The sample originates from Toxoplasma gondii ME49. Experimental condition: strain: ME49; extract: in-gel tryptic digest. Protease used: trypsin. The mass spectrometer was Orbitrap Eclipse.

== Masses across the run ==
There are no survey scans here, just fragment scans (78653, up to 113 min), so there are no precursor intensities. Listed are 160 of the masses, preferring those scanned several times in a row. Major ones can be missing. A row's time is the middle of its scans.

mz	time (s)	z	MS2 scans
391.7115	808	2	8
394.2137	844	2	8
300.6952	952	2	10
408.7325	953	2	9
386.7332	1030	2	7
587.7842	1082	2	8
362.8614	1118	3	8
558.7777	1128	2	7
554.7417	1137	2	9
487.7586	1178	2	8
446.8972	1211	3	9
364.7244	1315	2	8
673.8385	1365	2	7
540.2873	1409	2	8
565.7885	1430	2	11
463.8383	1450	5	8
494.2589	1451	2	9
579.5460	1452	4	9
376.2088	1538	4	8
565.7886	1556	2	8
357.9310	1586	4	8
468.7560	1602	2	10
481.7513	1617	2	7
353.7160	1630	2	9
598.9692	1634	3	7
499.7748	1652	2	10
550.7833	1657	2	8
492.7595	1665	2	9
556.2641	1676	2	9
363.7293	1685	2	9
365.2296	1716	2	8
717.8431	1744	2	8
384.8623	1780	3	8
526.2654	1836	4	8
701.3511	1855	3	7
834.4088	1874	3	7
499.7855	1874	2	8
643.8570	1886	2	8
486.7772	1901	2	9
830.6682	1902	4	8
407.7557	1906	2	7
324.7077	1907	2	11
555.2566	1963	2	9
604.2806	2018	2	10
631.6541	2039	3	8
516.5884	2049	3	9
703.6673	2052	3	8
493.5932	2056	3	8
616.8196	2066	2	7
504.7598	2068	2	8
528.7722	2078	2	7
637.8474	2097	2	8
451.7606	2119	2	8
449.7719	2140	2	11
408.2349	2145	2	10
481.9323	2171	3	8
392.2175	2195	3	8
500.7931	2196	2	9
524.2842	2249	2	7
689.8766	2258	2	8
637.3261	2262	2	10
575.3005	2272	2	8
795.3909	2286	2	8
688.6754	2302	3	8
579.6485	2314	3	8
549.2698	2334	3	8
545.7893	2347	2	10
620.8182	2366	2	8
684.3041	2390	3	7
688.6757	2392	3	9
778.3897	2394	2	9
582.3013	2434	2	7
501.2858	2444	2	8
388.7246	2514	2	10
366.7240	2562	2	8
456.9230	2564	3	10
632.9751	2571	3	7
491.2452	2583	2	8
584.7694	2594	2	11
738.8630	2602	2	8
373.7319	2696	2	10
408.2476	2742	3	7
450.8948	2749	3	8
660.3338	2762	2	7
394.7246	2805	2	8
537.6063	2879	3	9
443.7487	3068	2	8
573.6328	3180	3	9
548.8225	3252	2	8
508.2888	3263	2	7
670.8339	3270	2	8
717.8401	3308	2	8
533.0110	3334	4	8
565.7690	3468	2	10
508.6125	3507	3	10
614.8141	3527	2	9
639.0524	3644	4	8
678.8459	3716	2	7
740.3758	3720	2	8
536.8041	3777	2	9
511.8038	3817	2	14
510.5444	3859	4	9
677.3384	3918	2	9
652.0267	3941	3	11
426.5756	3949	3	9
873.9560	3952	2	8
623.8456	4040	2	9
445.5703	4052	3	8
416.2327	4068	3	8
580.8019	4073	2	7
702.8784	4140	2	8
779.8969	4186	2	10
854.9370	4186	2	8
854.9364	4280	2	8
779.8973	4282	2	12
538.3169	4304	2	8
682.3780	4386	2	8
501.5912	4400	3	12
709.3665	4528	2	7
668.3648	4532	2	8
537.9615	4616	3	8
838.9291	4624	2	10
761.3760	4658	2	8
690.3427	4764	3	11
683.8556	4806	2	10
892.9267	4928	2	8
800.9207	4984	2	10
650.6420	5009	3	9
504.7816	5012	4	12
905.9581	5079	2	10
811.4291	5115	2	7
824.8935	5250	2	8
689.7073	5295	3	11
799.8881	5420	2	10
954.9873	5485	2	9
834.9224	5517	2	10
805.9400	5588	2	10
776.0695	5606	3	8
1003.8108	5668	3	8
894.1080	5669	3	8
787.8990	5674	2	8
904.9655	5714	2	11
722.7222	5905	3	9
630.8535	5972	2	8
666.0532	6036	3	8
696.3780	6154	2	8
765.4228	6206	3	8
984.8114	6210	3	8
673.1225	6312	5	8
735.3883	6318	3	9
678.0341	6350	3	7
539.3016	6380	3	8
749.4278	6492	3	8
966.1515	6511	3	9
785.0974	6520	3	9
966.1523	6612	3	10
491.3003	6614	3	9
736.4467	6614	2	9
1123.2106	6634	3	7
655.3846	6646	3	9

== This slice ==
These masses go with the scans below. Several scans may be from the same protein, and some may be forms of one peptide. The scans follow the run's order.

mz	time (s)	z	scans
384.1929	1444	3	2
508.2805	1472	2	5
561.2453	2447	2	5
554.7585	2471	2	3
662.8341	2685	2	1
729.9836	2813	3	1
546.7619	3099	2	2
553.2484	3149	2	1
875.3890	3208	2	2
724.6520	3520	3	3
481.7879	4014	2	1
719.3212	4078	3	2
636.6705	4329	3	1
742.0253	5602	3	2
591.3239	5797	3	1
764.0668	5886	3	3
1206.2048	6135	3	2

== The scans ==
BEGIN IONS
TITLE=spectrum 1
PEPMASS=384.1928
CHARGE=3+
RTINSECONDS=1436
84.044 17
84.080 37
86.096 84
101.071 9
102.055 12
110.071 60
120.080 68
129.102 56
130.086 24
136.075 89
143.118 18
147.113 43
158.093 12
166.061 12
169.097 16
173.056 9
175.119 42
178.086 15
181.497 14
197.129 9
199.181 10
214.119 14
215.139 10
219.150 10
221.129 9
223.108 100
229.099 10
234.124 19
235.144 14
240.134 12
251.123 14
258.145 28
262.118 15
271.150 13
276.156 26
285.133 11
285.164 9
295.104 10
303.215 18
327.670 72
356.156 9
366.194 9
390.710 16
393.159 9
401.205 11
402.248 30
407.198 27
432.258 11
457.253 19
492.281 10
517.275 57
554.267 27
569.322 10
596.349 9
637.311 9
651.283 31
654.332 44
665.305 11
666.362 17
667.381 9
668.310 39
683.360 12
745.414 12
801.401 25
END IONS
Ions assigned: y1 +R (175.119); y3 +QV (402.248); y4 +D (517.275); y5 +H (654.332); y5++ (327.670); y6 +F (801.401); y6++ (401.205); y1-NH3 (158.093); y5-NH3 (637.311); a2 (223.108); int FH (285.133); immonium Q-NH3 (84.044); immonium Q (101.071); immonium H (110.071); immonium F (120.080); immonium Y (136.075)
Top candidate: SYVFHDQVR
P(correct): 0.99
Lower-ranked matches: none found
Source protein: Glycerol-3-phosphate dehydrogenase [NAD(+)] (TGME49_307570, S8EVM9)

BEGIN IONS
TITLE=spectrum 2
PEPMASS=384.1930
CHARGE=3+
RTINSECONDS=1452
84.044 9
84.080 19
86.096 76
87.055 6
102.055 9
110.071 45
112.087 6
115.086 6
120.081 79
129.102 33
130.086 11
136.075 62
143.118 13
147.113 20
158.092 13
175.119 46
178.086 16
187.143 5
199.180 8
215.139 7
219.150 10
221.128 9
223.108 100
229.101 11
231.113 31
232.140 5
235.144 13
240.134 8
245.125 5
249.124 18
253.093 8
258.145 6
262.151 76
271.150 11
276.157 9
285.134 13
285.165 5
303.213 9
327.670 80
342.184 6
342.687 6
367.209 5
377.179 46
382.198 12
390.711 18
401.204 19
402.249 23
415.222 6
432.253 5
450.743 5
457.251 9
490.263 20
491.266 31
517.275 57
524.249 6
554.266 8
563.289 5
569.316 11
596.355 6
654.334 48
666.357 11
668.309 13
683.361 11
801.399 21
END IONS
Same precursor as scan 1 and at about the same time. Recurring here: scan 1's y1, y3, y4, y5, y5++, y6 and y6++.
Ions assigned: y1 +R (175.119); y3 +QV (402.249); y4 +D (517.275); y5 +H (654.334); y5++ (327.670); y6 +F (801.399); y6++ (401.204); y7++ +V (450.743); y1-NH3 (158.092); a2 (223.108); int HD (253.093); int FH (285.134); immonium Q-NH3 (84.044); immonium H (110.071); immonium R-NH3 (112.087); immonium F (120.081); immonium Y (136.075)
Top candidate: SYVFHDQVR
P(correct): 0.99
Lower-ranked matches: none found
Source protein: Glycerol-3-phosphate dehydrogenase [NAD(+)] (TGME49_307570, S8EVM9)

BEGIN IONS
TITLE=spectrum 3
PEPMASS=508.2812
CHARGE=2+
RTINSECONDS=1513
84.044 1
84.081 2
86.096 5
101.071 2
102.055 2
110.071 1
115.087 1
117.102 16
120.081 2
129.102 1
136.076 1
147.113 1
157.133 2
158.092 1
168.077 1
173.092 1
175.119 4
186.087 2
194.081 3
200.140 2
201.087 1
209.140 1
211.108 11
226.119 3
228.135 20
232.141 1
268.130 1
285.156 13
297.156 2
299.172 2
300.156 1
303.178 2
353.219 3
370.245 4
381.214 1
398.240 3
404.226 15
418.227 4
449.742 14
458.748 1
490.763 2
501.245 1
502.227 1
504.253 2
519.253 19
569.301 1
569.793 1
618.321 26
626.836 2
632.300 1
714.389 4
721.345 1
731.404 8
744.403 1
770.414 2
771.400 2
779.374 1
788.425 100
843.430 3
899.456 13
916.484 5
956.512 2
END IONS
Ions assigned: y1 +R (175.119); y2 +G (232.141); y3 +A (303.178); y4 +T (404.226); y5 +D (519.253); y6 +V (618.321); y7 +L (731.404); y8 +G (788.425); y9 +Q (916.484); y9++ (458.748); b2 +VQ (228.135); b3 +G (285.156); b4 +L (398.240); y1-NH3 (158.092); y5-H2O (501.245); y5-NH3 (502.227); y8-H2O (770.414); y8-NH3 (771.400); y9-NH3 (899.456); y9-H2O++ (449.742); b2-NH3 (211.108); b3-NH3 (268.130); b4-NH3 (381.214); a2 (200.140); a4 (370.245); int TA (173.092); int QG (186.087); int QGL (299.172); immonium Q-NH3 (84.044); immonium L/I (86.096); immonium Q (101.071)
Top candidate: VQGLVDTAGR
P(correct): 0.99
Lower-ranked matches: none found
Source protein: Eukaryotic porin, putative (TGME49_218280, A0A125YIH2)

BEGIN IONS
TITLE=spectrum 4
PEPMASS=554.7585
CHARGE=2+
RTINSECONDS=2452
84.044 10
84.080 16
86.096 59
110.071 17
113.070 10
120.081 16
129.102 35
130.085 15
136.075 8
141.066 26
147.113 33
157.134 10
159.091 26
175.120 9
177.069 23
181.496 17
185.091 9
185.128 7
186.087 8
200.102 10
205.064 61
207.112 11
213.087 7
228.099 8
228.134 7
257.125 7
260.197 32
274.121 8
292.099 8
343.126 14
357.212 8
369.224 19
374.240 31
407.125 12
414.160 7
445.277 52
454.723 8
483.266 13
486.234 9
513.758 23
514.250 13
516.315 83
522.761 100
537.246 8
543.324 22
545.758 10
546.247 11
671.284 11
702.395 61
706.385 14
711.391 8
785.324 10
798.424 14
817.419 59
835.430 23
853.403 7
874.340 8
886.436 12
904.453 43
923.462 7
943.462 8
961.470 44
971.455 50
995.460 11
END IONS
Ions assigned: y1 +K (147.113); y2 +L (260.197); y3 +N (374.240); y4 +A (445.277); y5 +A (516.315); y6 +W (702.395); y7 +D (817.419); y8 +S (904.453); y9 +G (961.470); b2 +M(+15.99)G (205.064); b3 +S (292.099); b4 +D (407.125); y1-H2O (129.102); y1-NH3 (130.085); y3-NH3 (357.212); y8-H2O (886.436); y9-H2O (943.462); b2-CH4SO (141.066); b3-CH4SO (228.099); b4-CH4SO (343.126); b7-CH4SO (671.284); b8-CH4SO (785.324); a2 (177.069); prec-CH4SO++ (522.761); prec-H2O++ (545.758); prec-NH3++ (546.247); int AN (186.087); int NL (228.134); int AAN (257.125); immonium K-NH3 (84.080); immonium L/I (86.096); immonium W (159.091)
Top candidate: M(+15.99)GSDWAANLK
P(correct): 0.99
Lower-ranked matches: none found
Source protein: Eukaryotic porin, putative (TGME49_218280, A0A125YIH2)

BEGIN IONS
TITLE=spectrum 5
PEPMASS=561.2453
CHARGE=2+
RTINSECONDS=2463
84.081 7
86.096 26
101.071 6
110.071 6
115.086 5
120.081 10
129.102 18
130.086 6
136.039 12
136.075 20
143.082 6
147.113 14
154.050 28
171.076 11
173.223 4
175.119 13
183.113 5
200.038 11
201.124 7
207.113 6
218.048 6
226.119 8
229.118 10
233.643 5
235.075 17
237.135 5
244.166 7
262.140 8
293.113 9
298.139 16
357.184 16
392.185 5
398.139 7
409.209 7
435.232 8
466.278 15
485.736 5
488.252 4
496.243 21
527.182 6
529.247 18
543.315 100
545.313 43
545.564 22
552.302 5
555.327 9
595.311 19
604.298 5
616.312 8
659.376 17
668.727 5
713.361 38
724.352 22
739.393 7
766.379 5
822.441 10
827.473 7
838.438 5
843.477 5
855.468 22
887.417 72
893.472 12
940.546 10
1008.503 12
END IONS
Ions assigned: y1 +K (147.113); y2 +D (262.140); y3 +F (409.209); y4 +S (496.243); y5 +V (595.311); y6 +E (724.352); y7 +Y (887.417); b2 +SM(+15.99) (235.075); b3 +Y (398.139); b4 +E (527.182); y1-H2O (129.102); y1-NH3 (130.086); y3-NH3 (392.185); b2-CH4SO (171.076); prec-CH4SO++ (529.247); immonium K-NH3 (84.081); immonium F (120.081); immonium Y (136.075)
Top candidate: SM(+15.99)YEVSFDK
P(correct): 0.99
Lower-ranked matches: none found
Source protein: Eukaryotic porin, putative (TGME49_218280, A0A125YIH2)

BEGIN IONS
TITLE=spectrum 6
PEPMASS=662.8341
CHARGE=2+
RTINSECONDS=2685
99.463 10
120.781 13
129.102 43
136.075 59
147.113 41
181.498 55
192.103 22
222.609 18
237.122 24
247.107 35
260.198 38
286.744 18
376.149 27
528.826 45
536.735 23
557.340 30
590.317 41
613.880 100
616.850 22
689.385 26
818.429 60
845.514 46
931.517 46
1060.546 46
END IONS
Ions assigned: y1 +K (147.113); y6 (590.317); y7 +V (689.385); y8 +E (818.429); y9 +I (931.517); y10 +E (1060.546); y1-H2O (129.102); b2-H2O (247.107); b3-H2O (376.149); a2 (237.122); immonium Y (136.075)
Top candidate: YTEIEVAAETAK
P(correct): 0.99
Lower-ranked matches: none found
Source protein: Glycerol-3-phosphate dehydrogenase [NAD(+)] (TGME49_307570, S8EVM9)

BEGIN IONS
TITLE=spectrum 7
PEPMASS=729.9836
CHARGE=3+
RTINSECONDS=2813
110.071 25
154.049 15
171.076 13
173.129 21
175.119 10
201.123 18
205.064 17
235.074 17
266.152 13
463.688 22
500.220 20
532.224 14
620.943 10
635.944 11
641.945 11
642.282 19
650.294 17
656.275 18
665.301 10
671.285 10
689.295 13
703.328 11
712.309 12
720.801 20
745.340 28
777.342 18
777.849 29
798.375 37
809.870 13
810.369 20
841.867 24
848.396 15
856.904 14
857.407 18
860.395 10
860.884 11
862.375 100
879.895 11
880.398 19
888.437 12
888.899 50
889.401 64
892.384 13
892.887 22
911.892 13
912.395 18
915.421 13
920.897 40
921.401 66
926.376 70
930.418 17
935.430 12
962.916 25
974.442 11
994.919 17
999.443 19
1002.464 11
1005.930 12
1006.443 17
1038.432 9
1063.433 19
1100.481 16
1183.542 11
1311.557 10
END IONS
Ions assigned: y1 +R (175.119); y8 (926.376); y8++ (463.688); y9 +H (1063.433); y9++ (532.224); y11 +FT (1311.557); y11++ (656.275); y12++ +E (720.801); y13++ +L (777.342); y14++ +E (841.867); y15++ +T (892.384); y16++ +G (920.897); b2 +LS (201.123); y16-H2O++ (911.892); y16-NH3++ (912.395); b9-H2O (1006.443); a2 (173.129); immonium H (110.071); y13++ iso1 (777.849); y15++ iso1 (892.887); y16++ iso1 (921.401)
Top candidate: LSM(+15.99)GTELEFTHPDM(+31.99)SSAMR
P(correct): 0.65
Lower-ranked matches: LSM(+15.99)GTELEFTHPDMSSAM(+31.99)R - 0.25
Source protein: Eukaryotic porin, putative (TGME49_218280, A0A125YIH2)

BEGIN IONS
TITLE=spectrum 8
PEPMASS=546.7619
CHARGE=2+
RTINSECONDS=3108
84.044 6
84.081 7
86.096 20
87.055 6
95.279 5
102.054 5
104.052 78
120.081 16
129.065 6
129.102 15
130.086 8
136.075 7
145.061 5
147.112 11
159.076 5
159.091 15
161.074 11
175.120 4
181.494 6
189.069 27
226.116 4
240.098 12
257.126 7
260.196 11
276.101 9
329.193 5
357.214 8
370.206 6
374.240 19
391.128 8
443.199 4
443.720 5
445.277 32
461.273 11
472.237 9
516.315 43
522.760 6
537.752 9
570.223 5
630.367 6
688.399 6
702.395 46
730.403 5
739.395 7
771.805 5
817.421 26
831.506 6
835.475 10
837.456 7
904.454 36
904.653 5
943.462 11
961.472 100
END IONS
Relative to scan 4, this peptide measures about 15.99 Da lighter. The peaks in common include scan 4's y2, y3, y4, y5, y6, y7, y8 and y9. Shifted by that mass: scan 4's b2 to 189.069, b3 to 276.101, b4 to 391.128.
Ions assigned: y1 +K (147.112); y2 +L (260.196); y3 +N (374.240); y4 +A (445.277); y5 +A (516.315); y6 +W (702.395); y7 +D (817.421); y8 +S (904.454); y9 +G (961.472); b2 +MG (189.069); b3 +S (276.101); b4 +D (391.128); y1-H2O (129.102); y1-NH3 (130.086); y3-NH3 (357.214); y8-H2O++ (443.720); y9-H2O (943.462); y9-H2O++ (472.237); a2 (161.074); prec-H2O++ (537.752); int GS (145.061); int AAN (257.126); int AANL (370.206); immonium K-NH3 (84.081); immonium L/I (86.096); immonium N (87.055); immonium M (104.052); immonium W (159.091)
Top candidate: MGSDWAANLK
P(correct): 0.99
Lower-ranked matches: none found
Source protein: Eukaryotic porin, putative (TGME49_218280, A0A125YIH2)

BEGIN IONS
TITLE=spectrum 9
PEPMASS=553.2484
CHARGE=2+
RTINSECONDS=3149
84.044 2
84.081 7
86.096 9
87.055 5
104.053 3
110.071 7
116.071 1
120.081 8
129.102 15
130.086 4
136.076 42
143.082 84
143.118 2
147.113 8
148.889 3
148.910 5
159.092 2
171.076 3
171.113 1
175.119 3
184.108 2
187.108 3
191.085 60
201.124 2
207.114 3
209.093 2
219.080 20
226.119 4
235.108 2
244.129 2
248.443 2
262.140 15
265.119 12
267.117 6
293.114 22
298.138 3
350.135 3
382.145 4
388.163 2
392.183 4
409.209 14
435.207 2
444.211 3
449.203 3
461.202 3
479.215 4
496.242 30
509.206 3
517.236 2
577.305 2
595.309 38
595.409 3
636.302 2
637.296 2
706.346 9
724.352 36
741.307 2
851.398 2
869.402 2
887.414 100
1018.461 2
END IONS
Relative to scan 5, the neutral mass is about 15.99 Da lighter. Shared peaks include scan 5's y1, y2, y3, y4, y5, y6 and y7. Shifted by that mass: scan 5's b2 to 219.080, b3 to 382.145.
Ions assigned: y1 +K (147.113); y2 +D (262.140); y3 +F (409.209); y4 +S (496.242); y5 +V (595.309); y6 +E (724.352); y7 +Y (887.414); y7++ (444.211); y8 +M (1018.461); b2 +SM (219.080); b3 +Y (382.145); y1-H2O (129.102); y1-NH3 (130.086); y2-H2O (244.129); y3-NH3 (392.183); y4-NH3 (479.215); y5-H2O (577.305); y6-H2O (706.346); y7-H2O (869.402); y7-H2O++ (435.207); a2 (191.085); int VS (187.108); int SF-CO (207.114); int SF (235.108); int YE-CO (265.119); int YE (293.114); int SFD (350.135); int VSFD (449.203); immonium E-H2O (84.044); immonium K-NH3 (84.081); immonium M (104.053); immonium F (120.081); immonium Y (136.076)
Top candidate: SMYEVSFDK
P(correct): 0.99
Lower-ranked matches: none found
Source protein: Eukaryotic porin, putative (TGME49_218280, A0A125YIH2)

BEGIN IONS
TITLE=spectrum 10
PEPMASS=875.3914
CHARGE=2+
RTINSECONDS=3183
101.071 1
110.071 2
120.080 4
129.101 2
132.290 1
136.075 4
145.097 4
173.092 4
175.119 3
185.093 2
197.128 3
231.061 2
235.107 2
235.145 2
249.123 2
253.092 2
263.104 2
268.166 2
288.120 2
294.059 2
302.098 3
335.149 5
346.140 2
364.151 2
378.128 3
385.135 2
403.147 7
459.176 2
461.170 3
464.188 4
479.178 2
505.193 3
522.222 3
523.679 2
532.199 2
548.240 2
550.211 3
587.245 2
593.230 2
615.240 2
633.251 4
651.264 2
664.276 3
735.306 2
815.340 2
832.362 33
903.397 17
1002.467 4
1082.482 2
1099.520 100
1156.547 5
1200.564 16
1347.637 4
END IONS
Ions assigned: y1 +R (175.119); y2 +C(+57.02) (335.149); y3 +E (464.188); y4 +E (593.230); y5 +A (664.276); y6 +A (735.306); y7 +P (832.362); y8 +A (903.397); y9 +V (1002.467); y10 +P (1099.520); y11 +T (1200.564); y12 +F (1347.637); b2 +TA (173.092); b3 +D (288.120); b4 +D (403.147); b5 +F (550.211); b6 +T (651.264); y7-NH3 (815.340); y10-NH3 (1082.482); b4-H2O (385.135); b5-H2O (532.199); b6-H2O (633.251); a2 (145.097); a5 (522.222); int PV (197.128); int DD (231.061); int DF-CO (235.107); int FT (249.123); int DF (263.104); int PVA (268.166); int ADD (302.098); int DFT-H2O (346.140); int DFT (364.151); int DDF (378.128); int DDFT (479.178); immonium F (120.080)
Top candidate: TADDFTPVAPAAEEC(+57.02)R
P(correct): 0.99
Lower-ranked matches: none found
Source protein: Glycerol-3-phosphate dehydrogenase [NAD(+)] (TGME49_307570, S8EVM9)

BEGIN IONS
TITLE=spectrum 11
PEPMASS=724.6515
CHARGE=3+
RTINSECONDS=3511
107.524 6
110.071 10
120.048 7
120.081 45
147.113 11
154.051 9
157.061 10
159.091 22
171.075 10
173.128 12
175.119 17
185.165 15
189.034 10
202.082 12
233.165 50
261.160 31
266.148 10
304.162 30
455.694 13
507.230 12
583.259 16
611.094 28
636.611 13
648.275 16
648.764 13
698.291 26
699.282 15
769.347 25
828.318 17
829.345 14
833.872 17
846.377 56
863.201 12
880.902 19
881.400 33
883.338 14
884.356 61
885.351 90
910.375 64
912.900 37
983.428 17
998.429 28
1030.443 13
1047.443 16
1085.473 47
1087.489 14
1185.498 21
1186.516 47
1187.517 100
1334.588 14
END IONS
Ions assigned: y1 +R (175.119); y6 (698.291); y8 +PD (910.375); y8++ (455.694); y9 +H (1047.443); y11++ +FT (648.275); y13++ +LE (769.347); y14++ +E (833.872); y16++ +GT (912.900); y8-CH4SO (846.377); y16-CH4SO++ (880.902); a2 (173.128); immonium H (110.071); immonium F (120.081); y16-CH4SO++ iso1 (881.400)
Top candidate: LSM(+15.99)GTELEFTHPDM(+15.99)SSAMR
P(correct): 0.60
Lower-ranked matches: LSM(+15.99)GTELEFTHPDMSSAM(+15.99)R - 0.25
Source protein: Eukaryotic porin, putative (TGME49_218280, A0A125YIH2)

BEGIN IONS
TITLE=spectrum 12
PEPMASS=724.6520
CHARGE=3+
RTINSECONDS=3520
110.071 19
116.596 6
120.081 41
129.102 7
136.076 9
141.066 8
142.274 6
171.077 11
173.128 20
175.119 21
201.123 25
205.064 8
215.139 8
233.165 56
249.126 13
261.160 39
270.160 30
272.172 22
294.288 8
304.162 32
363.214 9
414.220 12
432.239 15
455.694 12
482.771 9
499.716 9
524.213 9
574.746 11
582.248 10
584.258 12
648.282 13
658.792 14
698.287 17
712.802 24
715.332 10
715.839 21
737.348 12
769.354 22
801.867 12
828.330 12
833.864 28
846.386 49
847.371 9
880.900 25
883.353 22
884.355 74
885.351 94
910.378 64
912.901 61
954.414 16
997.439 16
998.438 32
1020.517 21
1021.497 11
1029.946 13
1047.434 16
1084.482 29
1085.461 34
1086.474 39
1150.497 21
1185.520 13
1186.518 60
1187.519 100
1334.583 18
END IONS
Ions assigned: y1 +R (175.119); y6 (698.287); y8 +PD (910.378); y8++ (455.694); y9 +H (1047.434); y9++ (524.213); y10++ +T (574.746); y11++ +F (648.282); y12++ +E (712.802); y13++ +L (769.354); y14++ +E (833.864); y16++ +GT (912.901); y18++ +SM(+15.99) (1029.946); b2 +LS (201.123); y10-CH4SO (1084.482); y13-CH4SO++ (737.348); y14-CH4SO++ (801.867); y16-CH4SO++ (880.900); a2 (173.128); prec++ (1086.474); immonium H (110.071); immonium F (120.081)
Top candidate: LSM(+15.99)GTELEFTHPDM(+15.99)SSAMR
P(correct): 0.70
Lower-ranked matches: LSM(+15.99)GTELEFTHPDMSSAM(+15.99)R - 0.30
Source protein: Eukaryotic porin, putative (TGME49_218280, A0A125YIH2)

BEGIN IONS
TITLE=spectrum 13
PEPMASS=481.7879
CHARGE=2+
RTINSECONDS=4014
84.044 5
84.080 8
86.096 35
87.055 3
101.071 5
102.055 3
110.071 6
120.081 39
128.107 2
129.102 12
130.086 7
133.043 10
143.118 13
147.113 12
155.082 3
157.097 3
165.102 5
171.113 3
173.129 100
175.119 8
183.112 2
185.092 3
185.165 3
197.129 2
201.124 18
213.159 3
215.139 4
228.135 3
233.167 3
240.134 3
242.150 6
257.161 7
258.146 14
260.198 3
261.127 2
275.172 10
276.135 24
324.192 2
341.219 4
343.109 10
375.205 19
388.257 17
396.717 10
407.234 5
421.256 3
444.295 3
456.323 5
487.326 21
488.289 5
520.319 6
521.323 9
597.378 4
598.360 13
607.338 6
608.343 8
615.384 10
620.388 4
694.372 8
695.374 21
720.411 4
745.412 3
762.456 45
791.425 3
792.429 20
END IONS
Ions assigned: y1 +K (147.113); y2 +Q (275.172); y3 +L (388.257); y4 +V (487.326); y5 +Q (615.384); y6 +F (762.456); b2 +SL (201.124); y1-H2O (129.102); y1-NH3 (130.086); y2-H2O (257.161); y2-NH3 (258.146); y5-NH3 (598.360); b2-H2O (183.112); a2 (173.129); int VL-CO (185.165); int VL (213.159); int QV (228.135); int LQ (242.150); int FQ (276.135); int QVL (341.219); int FQV (375.205); int LFQV (488.289); immonium Q-NH3 (84.044); immonium K-NH3 (84.080); immonium L/I (86.096); immonium Q (101.071); immonium F (120.081)
Top candidate: SLFQVLQK
P(correct): 0.99
Lower-ranked matches: none found
Source protein: Glycerol-3-phosphate dehydrogenase [NAD(+)] (TGME49_307570, S8EVM9)

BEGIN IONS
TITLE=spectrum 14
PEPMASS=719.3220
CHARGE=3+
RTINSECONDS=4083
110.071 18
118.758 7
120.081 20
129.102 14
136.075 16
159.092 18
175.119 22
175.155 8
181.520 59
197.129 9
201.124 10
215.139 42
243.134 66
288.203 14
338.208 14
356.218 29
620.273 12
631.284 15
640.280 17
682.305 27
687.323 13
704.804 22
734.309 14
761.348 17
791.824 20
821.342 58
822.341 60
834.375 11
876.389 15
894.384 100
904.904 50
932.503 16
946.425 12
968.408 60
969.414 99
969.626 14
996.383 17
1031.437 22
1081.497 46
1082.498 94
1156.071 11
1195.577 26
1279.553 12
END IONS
Ions assigned: y1 +R (175.119); y6 (682.305); y8 +PD (894.384); y9 +H (1031.437); y11 +FT (1279.553); y11++ (640.280); y12++ +E (704.804); y13++ +L (761.348); y15++ +TE (876.389); y16++ +G (904.904); b2 +LS (201.124); y11-H2O++ (631.284); y17-H2O++ (969.414); immonium H (110.071); immonium F (120.081)
Top candidate: LSM(+15.99)GTELEFTHPDMSSAMR
P(correct): 0.99
Lower-ranked matches: none found
Source protein: Eukaryotic porin, putative (TGME49_218280, A0A125YIH2)

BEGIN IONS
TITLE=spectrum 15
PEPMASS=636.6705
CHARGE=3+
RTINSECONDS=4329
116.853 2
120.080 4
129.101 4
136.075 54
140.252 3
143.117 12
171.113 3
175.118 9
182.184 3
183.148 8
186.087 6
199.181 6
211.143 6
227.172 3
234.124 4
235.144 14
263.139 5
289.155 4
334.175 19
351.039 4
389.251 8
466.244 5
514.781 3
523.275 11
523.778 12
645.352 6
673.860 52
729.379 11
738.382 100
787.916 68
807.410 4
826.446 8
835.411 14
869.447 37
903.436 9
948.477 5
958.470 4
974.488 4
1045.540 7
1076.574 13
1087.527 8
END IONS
Ions assigned: y1 +R (175.118); y3 +TI (389.251); y6 +FSD (738.382); y9 +PQL (1076.574); y11++ +GR (645.352); y12++ +G (673.860); y14++ +VE (787.916); y15++ +Y (869.447); b2 +GL (171.113); b3 +Y (334.175); y13-H2O++ (729.379); a2 (143.117); int YV-CO (235.144); int YV (263.139); immonium F (120.080); immonium Y (136.075)
Top candidate: GLYVEGGRPQLFSDTIR
P(correct): 0.99
Lower-ranked matches: none found
Source protein: Glycerol-3-phosphate dehydrogenase [NAD(+)] (TGME49_307570, S8EVM9)

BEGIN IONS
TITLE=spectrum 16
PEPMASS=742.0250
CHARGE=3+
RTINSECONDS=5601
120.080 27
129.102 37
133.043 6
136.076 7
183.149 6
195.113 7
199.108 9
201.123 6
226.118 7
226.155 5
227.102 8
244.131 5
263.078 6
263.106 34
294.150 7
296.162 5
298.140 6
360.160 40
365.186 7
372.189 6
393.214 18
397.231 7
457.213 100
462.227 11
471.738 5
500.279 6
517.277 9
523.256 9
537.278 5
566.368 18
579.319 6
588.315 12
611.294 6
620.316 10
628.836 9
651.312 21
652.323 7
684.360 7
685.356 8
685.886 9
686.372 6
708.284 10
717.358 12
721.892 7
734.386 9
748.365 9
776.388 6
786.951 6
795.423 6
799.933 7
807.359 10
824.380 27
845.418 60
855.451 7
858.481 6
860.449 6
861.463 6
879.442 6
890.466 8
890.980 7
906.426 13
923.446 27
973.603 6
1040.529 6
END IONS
Ions assigned: y2 +PM(+15.99) (263.106); y3 +P (360.160); y4 +P (457.213); b7 (824.380); b8 +V (923.446); y2-CH4SO (199.108); y3-CH4SO (296.162); y4-CH4SO (393.214); b6-NH3 (708.284); b7-NH3 (807.359); b8-NH3 (906.426); int PPPPQ (517.277); int PPQAE (523.256); int PPPPQA (588.315); int PPQAEQ (651.312); immonium F (120.080)
Top candidate: FGFQMNVVPPPPQAEQPPPM(+15.99)
P(correct): 0.90
Lower-ranked matches: none found
Source protein: Eukaryotic porin, putative (TGME49_218280, A0A125YIH2)

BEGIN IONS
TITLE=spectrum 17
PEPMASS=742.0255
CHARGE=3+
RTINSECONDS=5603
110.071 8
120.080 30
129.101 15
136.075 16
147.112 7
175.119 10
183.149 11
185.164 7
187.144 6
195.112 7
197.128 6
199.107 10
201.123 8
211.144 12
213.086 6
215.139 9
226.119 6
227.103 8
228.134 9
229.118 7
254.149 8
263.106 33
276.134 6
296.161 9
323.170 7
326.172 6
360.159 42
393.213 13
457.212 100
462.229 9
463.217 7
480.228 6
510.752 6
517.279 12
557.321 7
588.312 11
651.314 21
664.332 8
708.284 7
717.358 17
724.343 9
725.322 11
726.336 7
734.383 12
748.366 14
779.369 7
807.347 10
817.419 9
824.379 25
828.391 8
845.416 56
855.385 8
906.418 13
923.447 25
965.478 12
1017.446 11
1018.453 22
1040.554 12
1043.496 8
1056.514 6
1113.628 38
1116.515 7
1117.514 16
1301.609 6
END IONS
Same precursor as scan 16 and at about the same time. The peaks in common include that scan's b7, b8, y2, y3 and y4.
Ions assigned: y2 +PM(+15.99) (263.106); y3 +P (360.159); y4 +P (457.212); y12 (1301.609); b4 (480.228); b7 +MNV (824.379); b8 +V (923.447); y2-CH4SO (199.107); y3-CH4SO (296.161); y4-CH4SO (393.213); b6-NH3 (708.284); b7-NH3 (807.347); b8-NH3 (906.418); int PPQ (323.170); int PPPPQ (517.279); int PPPPQA (588.312); int PPQAEQ (651.314); immonium F (120.080)
Top candidate: FGFQMNVVPPPPQAEQPPPM(+15.99)
P(correct): 0.90
Lower-ranked matches: none found
Source protein: Eukaryotic porin, putative (TGME49_218280, A0A125YIH2)

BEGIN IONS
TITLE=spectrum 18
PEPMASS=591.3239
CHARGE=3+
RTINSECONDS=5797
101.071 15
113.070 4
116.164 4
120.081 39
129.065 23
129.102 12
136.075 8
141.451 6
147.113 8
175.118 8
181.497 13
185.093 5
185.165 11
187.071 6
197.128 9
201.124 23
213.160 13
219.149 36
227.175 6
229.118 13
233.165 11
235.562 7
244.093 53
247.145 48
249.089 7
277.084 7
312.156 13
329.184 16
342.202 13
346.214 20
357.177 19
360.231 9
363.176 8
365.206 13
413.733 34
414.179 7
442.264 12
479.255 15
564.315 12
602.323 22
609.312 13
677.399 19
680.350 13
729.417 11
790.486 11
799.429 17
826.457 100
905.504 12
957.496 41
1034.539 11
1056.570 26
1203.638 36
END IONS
Ions assigned: y1 +K (147.113); y6++ (365.206); y7 +P (826.457); y7++ (413.733); y8 +M (957.496); y8++ (479.255); y9 +V (1056.570); y10 +F (1203.638); y10++ (602.323); b2 +GA (129.065); b3 +D (244.093); b4 +L (357.177); y1-H2O (129.102); y2-NH3 (201.124); a2 (101.071); a4 (329.184); int LV-CO (185.165); int AD (187.071); int LV (213.160); int VF-CO (219.149); int LL (227.175); int DL (229.118); int VF (247.145); int DLL (342.202); int VFV (346.214); int LVF (360.231); int PHQ (363.176); int PHQFV (609.312); int PHQFVA (680.350); immonium F (120.081)
Top candidate: GADLLVFVMPHQFVAK
P(correct): 0.99
Lower-ranked matches: none found
Source protein: Glycerol-3-phosphate dehydrogenase [NAD(+)] (TGME49_307570, S8EVM9)

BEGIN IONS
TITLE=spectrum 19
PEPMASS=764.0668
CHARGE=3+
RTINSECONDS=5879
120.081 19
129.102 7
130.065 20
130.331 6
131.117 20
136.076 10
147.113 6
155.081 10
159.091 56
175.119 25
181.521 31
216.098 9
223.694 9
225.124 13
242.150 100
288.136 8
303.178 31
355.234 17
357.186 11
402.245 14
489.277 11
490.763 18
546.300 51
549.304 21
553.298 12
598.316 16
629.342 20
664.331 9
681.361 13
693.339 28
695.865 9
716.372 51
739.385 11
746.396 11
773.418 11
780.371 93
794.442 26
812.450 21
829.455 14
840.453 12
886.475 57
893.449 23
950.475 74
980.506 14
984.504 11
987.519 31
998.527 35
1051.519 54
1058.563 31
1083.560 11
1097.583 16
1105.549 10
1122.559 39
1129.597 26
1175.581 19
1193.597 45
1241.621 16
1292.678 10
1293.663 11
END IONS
Ions assigned: y1 +R (175.119); y3 +GA (303.178); y4 +V (402.245); y5 +S (489.277); y6 +G (546.300); y7 +M(+15.99) (693.339); y8 +S (780.371); y9 +I (893.449); y10 +G (950.475); y11 +T (1051.519); y12 +A (1122.559); y13 +A (1193.597); y14 +V (1292.678); b2 +LQ (242.150); b3 +L (355.234); b6 +GGE (598.316); b8 +LT (812.450); b9 +W (998.527); b10 +V (1097.583); y8-CH4SO (716.372); y9-CH4SO (829.455); y10-CH4SO (886.475); y11-CH4SO (987.519); y12-CH4SO (1058.563); y13-CH4SO (1129.597); y13-H2O (1175.581); b2-NH3 (225.124); b8-H2O (794.442); b9-H2O (980.506); int TW (288.136); immonium W (159.091)
Top candidate: LQLGGELTWVAATGISM(+15.99)GSVGAR
P(correct): 0.99
Lower-ranked matches: none found
Source protein: Eukaryotic porin, putative (TGME49_218280, A0A125YIH2)

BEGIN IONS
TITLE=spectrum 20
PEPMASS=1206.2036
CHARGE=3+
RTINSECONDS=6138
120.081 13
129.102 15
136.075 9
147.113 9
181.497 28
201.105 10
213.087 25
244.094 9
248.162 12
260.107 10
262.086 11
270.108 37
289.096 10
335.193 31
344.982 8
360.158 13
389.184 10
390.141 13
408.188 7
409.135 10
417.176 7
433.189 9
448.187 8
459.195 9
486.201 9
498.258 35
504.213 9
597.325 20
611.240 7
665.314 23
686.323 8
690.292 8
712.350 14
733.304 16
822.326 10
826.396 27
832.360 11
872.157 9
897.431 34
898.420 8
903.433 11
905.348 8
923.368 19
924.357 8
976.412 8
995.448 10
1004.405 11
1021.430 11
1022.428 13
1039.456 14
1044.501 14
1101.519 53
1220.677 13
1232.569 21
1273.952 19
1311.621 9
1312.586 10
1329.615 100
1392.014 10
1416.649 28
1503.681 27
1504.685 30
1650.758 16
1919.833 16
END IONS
Ions assigned: y1 +K (147.113); y2 +T (248.162); y3 +S (335.193); y4 +Y (498.258); y5 +V (597.325); y6 +D (712.350); y7 +N (826.396); y8 +A (897.431); y9 +F (1044.501); y10 +G (1101.519); y11 +M (1232.569); y12 +P (1329.615); y12++ (665.314); y13 +S (1416.649); y14 +S (1503.681); y15 +F (1650.758); y18 +GPD (1919.833); b5 (611.240); b9 (1039.456); y1-H2O (129.102); y12-H2O (1311.621); y12-NH3 (1312.586); b9-H2O (1021.430); b9-NH3 (1022.428); int PD (213.087); int NE (244.094); int TC(+57.02) (262.086); int GPD (270.108); int C(+57.02)Q (289.096); int PDF (360.158); int GPDF (417.176); int PMGF (433.189); int GFNE (448.187); immonium F (120.081); immonium Y (136.075); y14 iso1 (1504.685)
Top candidate: YGFNENNTVTC(+57.02)QIGVGPDFSSPMGFANDVYSTK
P(correct): 0.99
Lower-ranked matches: none found
Source protein: Eukaryotic porin, putative (TGME49_218280, A0A125YIH2)

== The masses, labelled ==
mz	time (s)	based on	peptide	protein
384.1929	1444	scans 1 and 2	SYVFHDQVR	Glycerol-3-phosphate dehydrogenase [NAD(+)] (S8EVM9)
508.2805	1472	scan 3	VQGLVDTAGR	Eukaryotic porin, putative (A0A125YIH2)
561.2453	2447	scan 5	SM(+15.99)YEVSFDK	Eukaryotic porin, putative (A0A125YIH2)
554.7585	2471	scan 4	M(+15.99)GSDWAANLK	Eukaryotic porin, putative (A0A125YIH2)
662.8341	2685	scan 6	YTEIEVAAETAK	Glycerol-3-phosphate dehydrogenase [NAD(+)] (S8EVM9)
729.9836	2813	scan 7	LSM(+15.99)GTELEFTHPDM(+31.99)SSAMR (site uncertain)	Eukaryotic porin, putative (A0A125YIH2)
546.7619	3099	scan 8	MGSDWAANLK	Eukaryotic porin, putative (A0A125YIH2)
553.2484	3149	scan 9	SMYEVSFDK	Eukaryotic porin, putative (A0A125YIH2)
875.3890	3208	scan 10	TADDFTPVAPAAEEC(+57.02)R	Glycerol-3-phosphate dehydrogenase [NAD(+)] (S8EVM9)
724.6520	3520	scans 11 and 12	LSM(+15.99)GTELEFTHPDM(+15.99)SSAMR (site uncertain)	Eukaryotic porin, putative (A0A125YIH2)
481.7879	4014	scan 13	SLFQVLQK	Glycerol-3-phosphate dehydrogenase [NAD(+)] (S8EVM9)
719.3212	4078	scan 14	LSM(+15.99)GTELEFTHPDMSSAMR	Eukaryotic porin, putative (A0A125YIH2)
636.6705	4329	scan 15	GLYVEGGRPQLFSDTIR	Glycerol-3-phosphate dehydrogenase [NAD(+)] (S8EVM9)
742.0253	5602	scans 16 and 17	FGFQMNVVPPPPQAEQPPPM(+15.99)	Eukaryotic porin, putative (A0A125YIH2)
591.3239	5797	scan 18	GADLLVFVMPHQFVAK	Glycerol-3-phosphate dehydrogenase [NAD(+)] (S8EVM9)
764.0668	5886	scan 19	LQLGGELTWVAATGISM(+15.99)GSVGAR	Eukaryotic porin, putative (A0A125YIH2)
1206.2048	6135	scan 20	YGFNENNTVTC(+57.02)QIGVGPDFSSPMGFANDVYSTK	Eukaryotic porin, putative (A0A125YIH2)

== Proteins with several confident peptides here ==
- Scans 1, 2, 6, 10, 13, 15 and 18: 6 peptides of Glycerol-3-phosphate dehydrogenase [NAD(+)] (TGME49_307570, S8EVM9). These scans cover residues 461-468, 496-504, 552-567, 590-606 and 872-899 of its 902 residues.
- Scans 3, 4, 5, 7, 8, 9, 11, 12, 14, 16, 17, 19 and 20: 7 peptides of Eukaryotic porin, putative (TGME49_218280, A0A125YIH2). These scans cover residues 277-295, 316-371, 382-400, 412-421 and 447-466 of its 466 residues.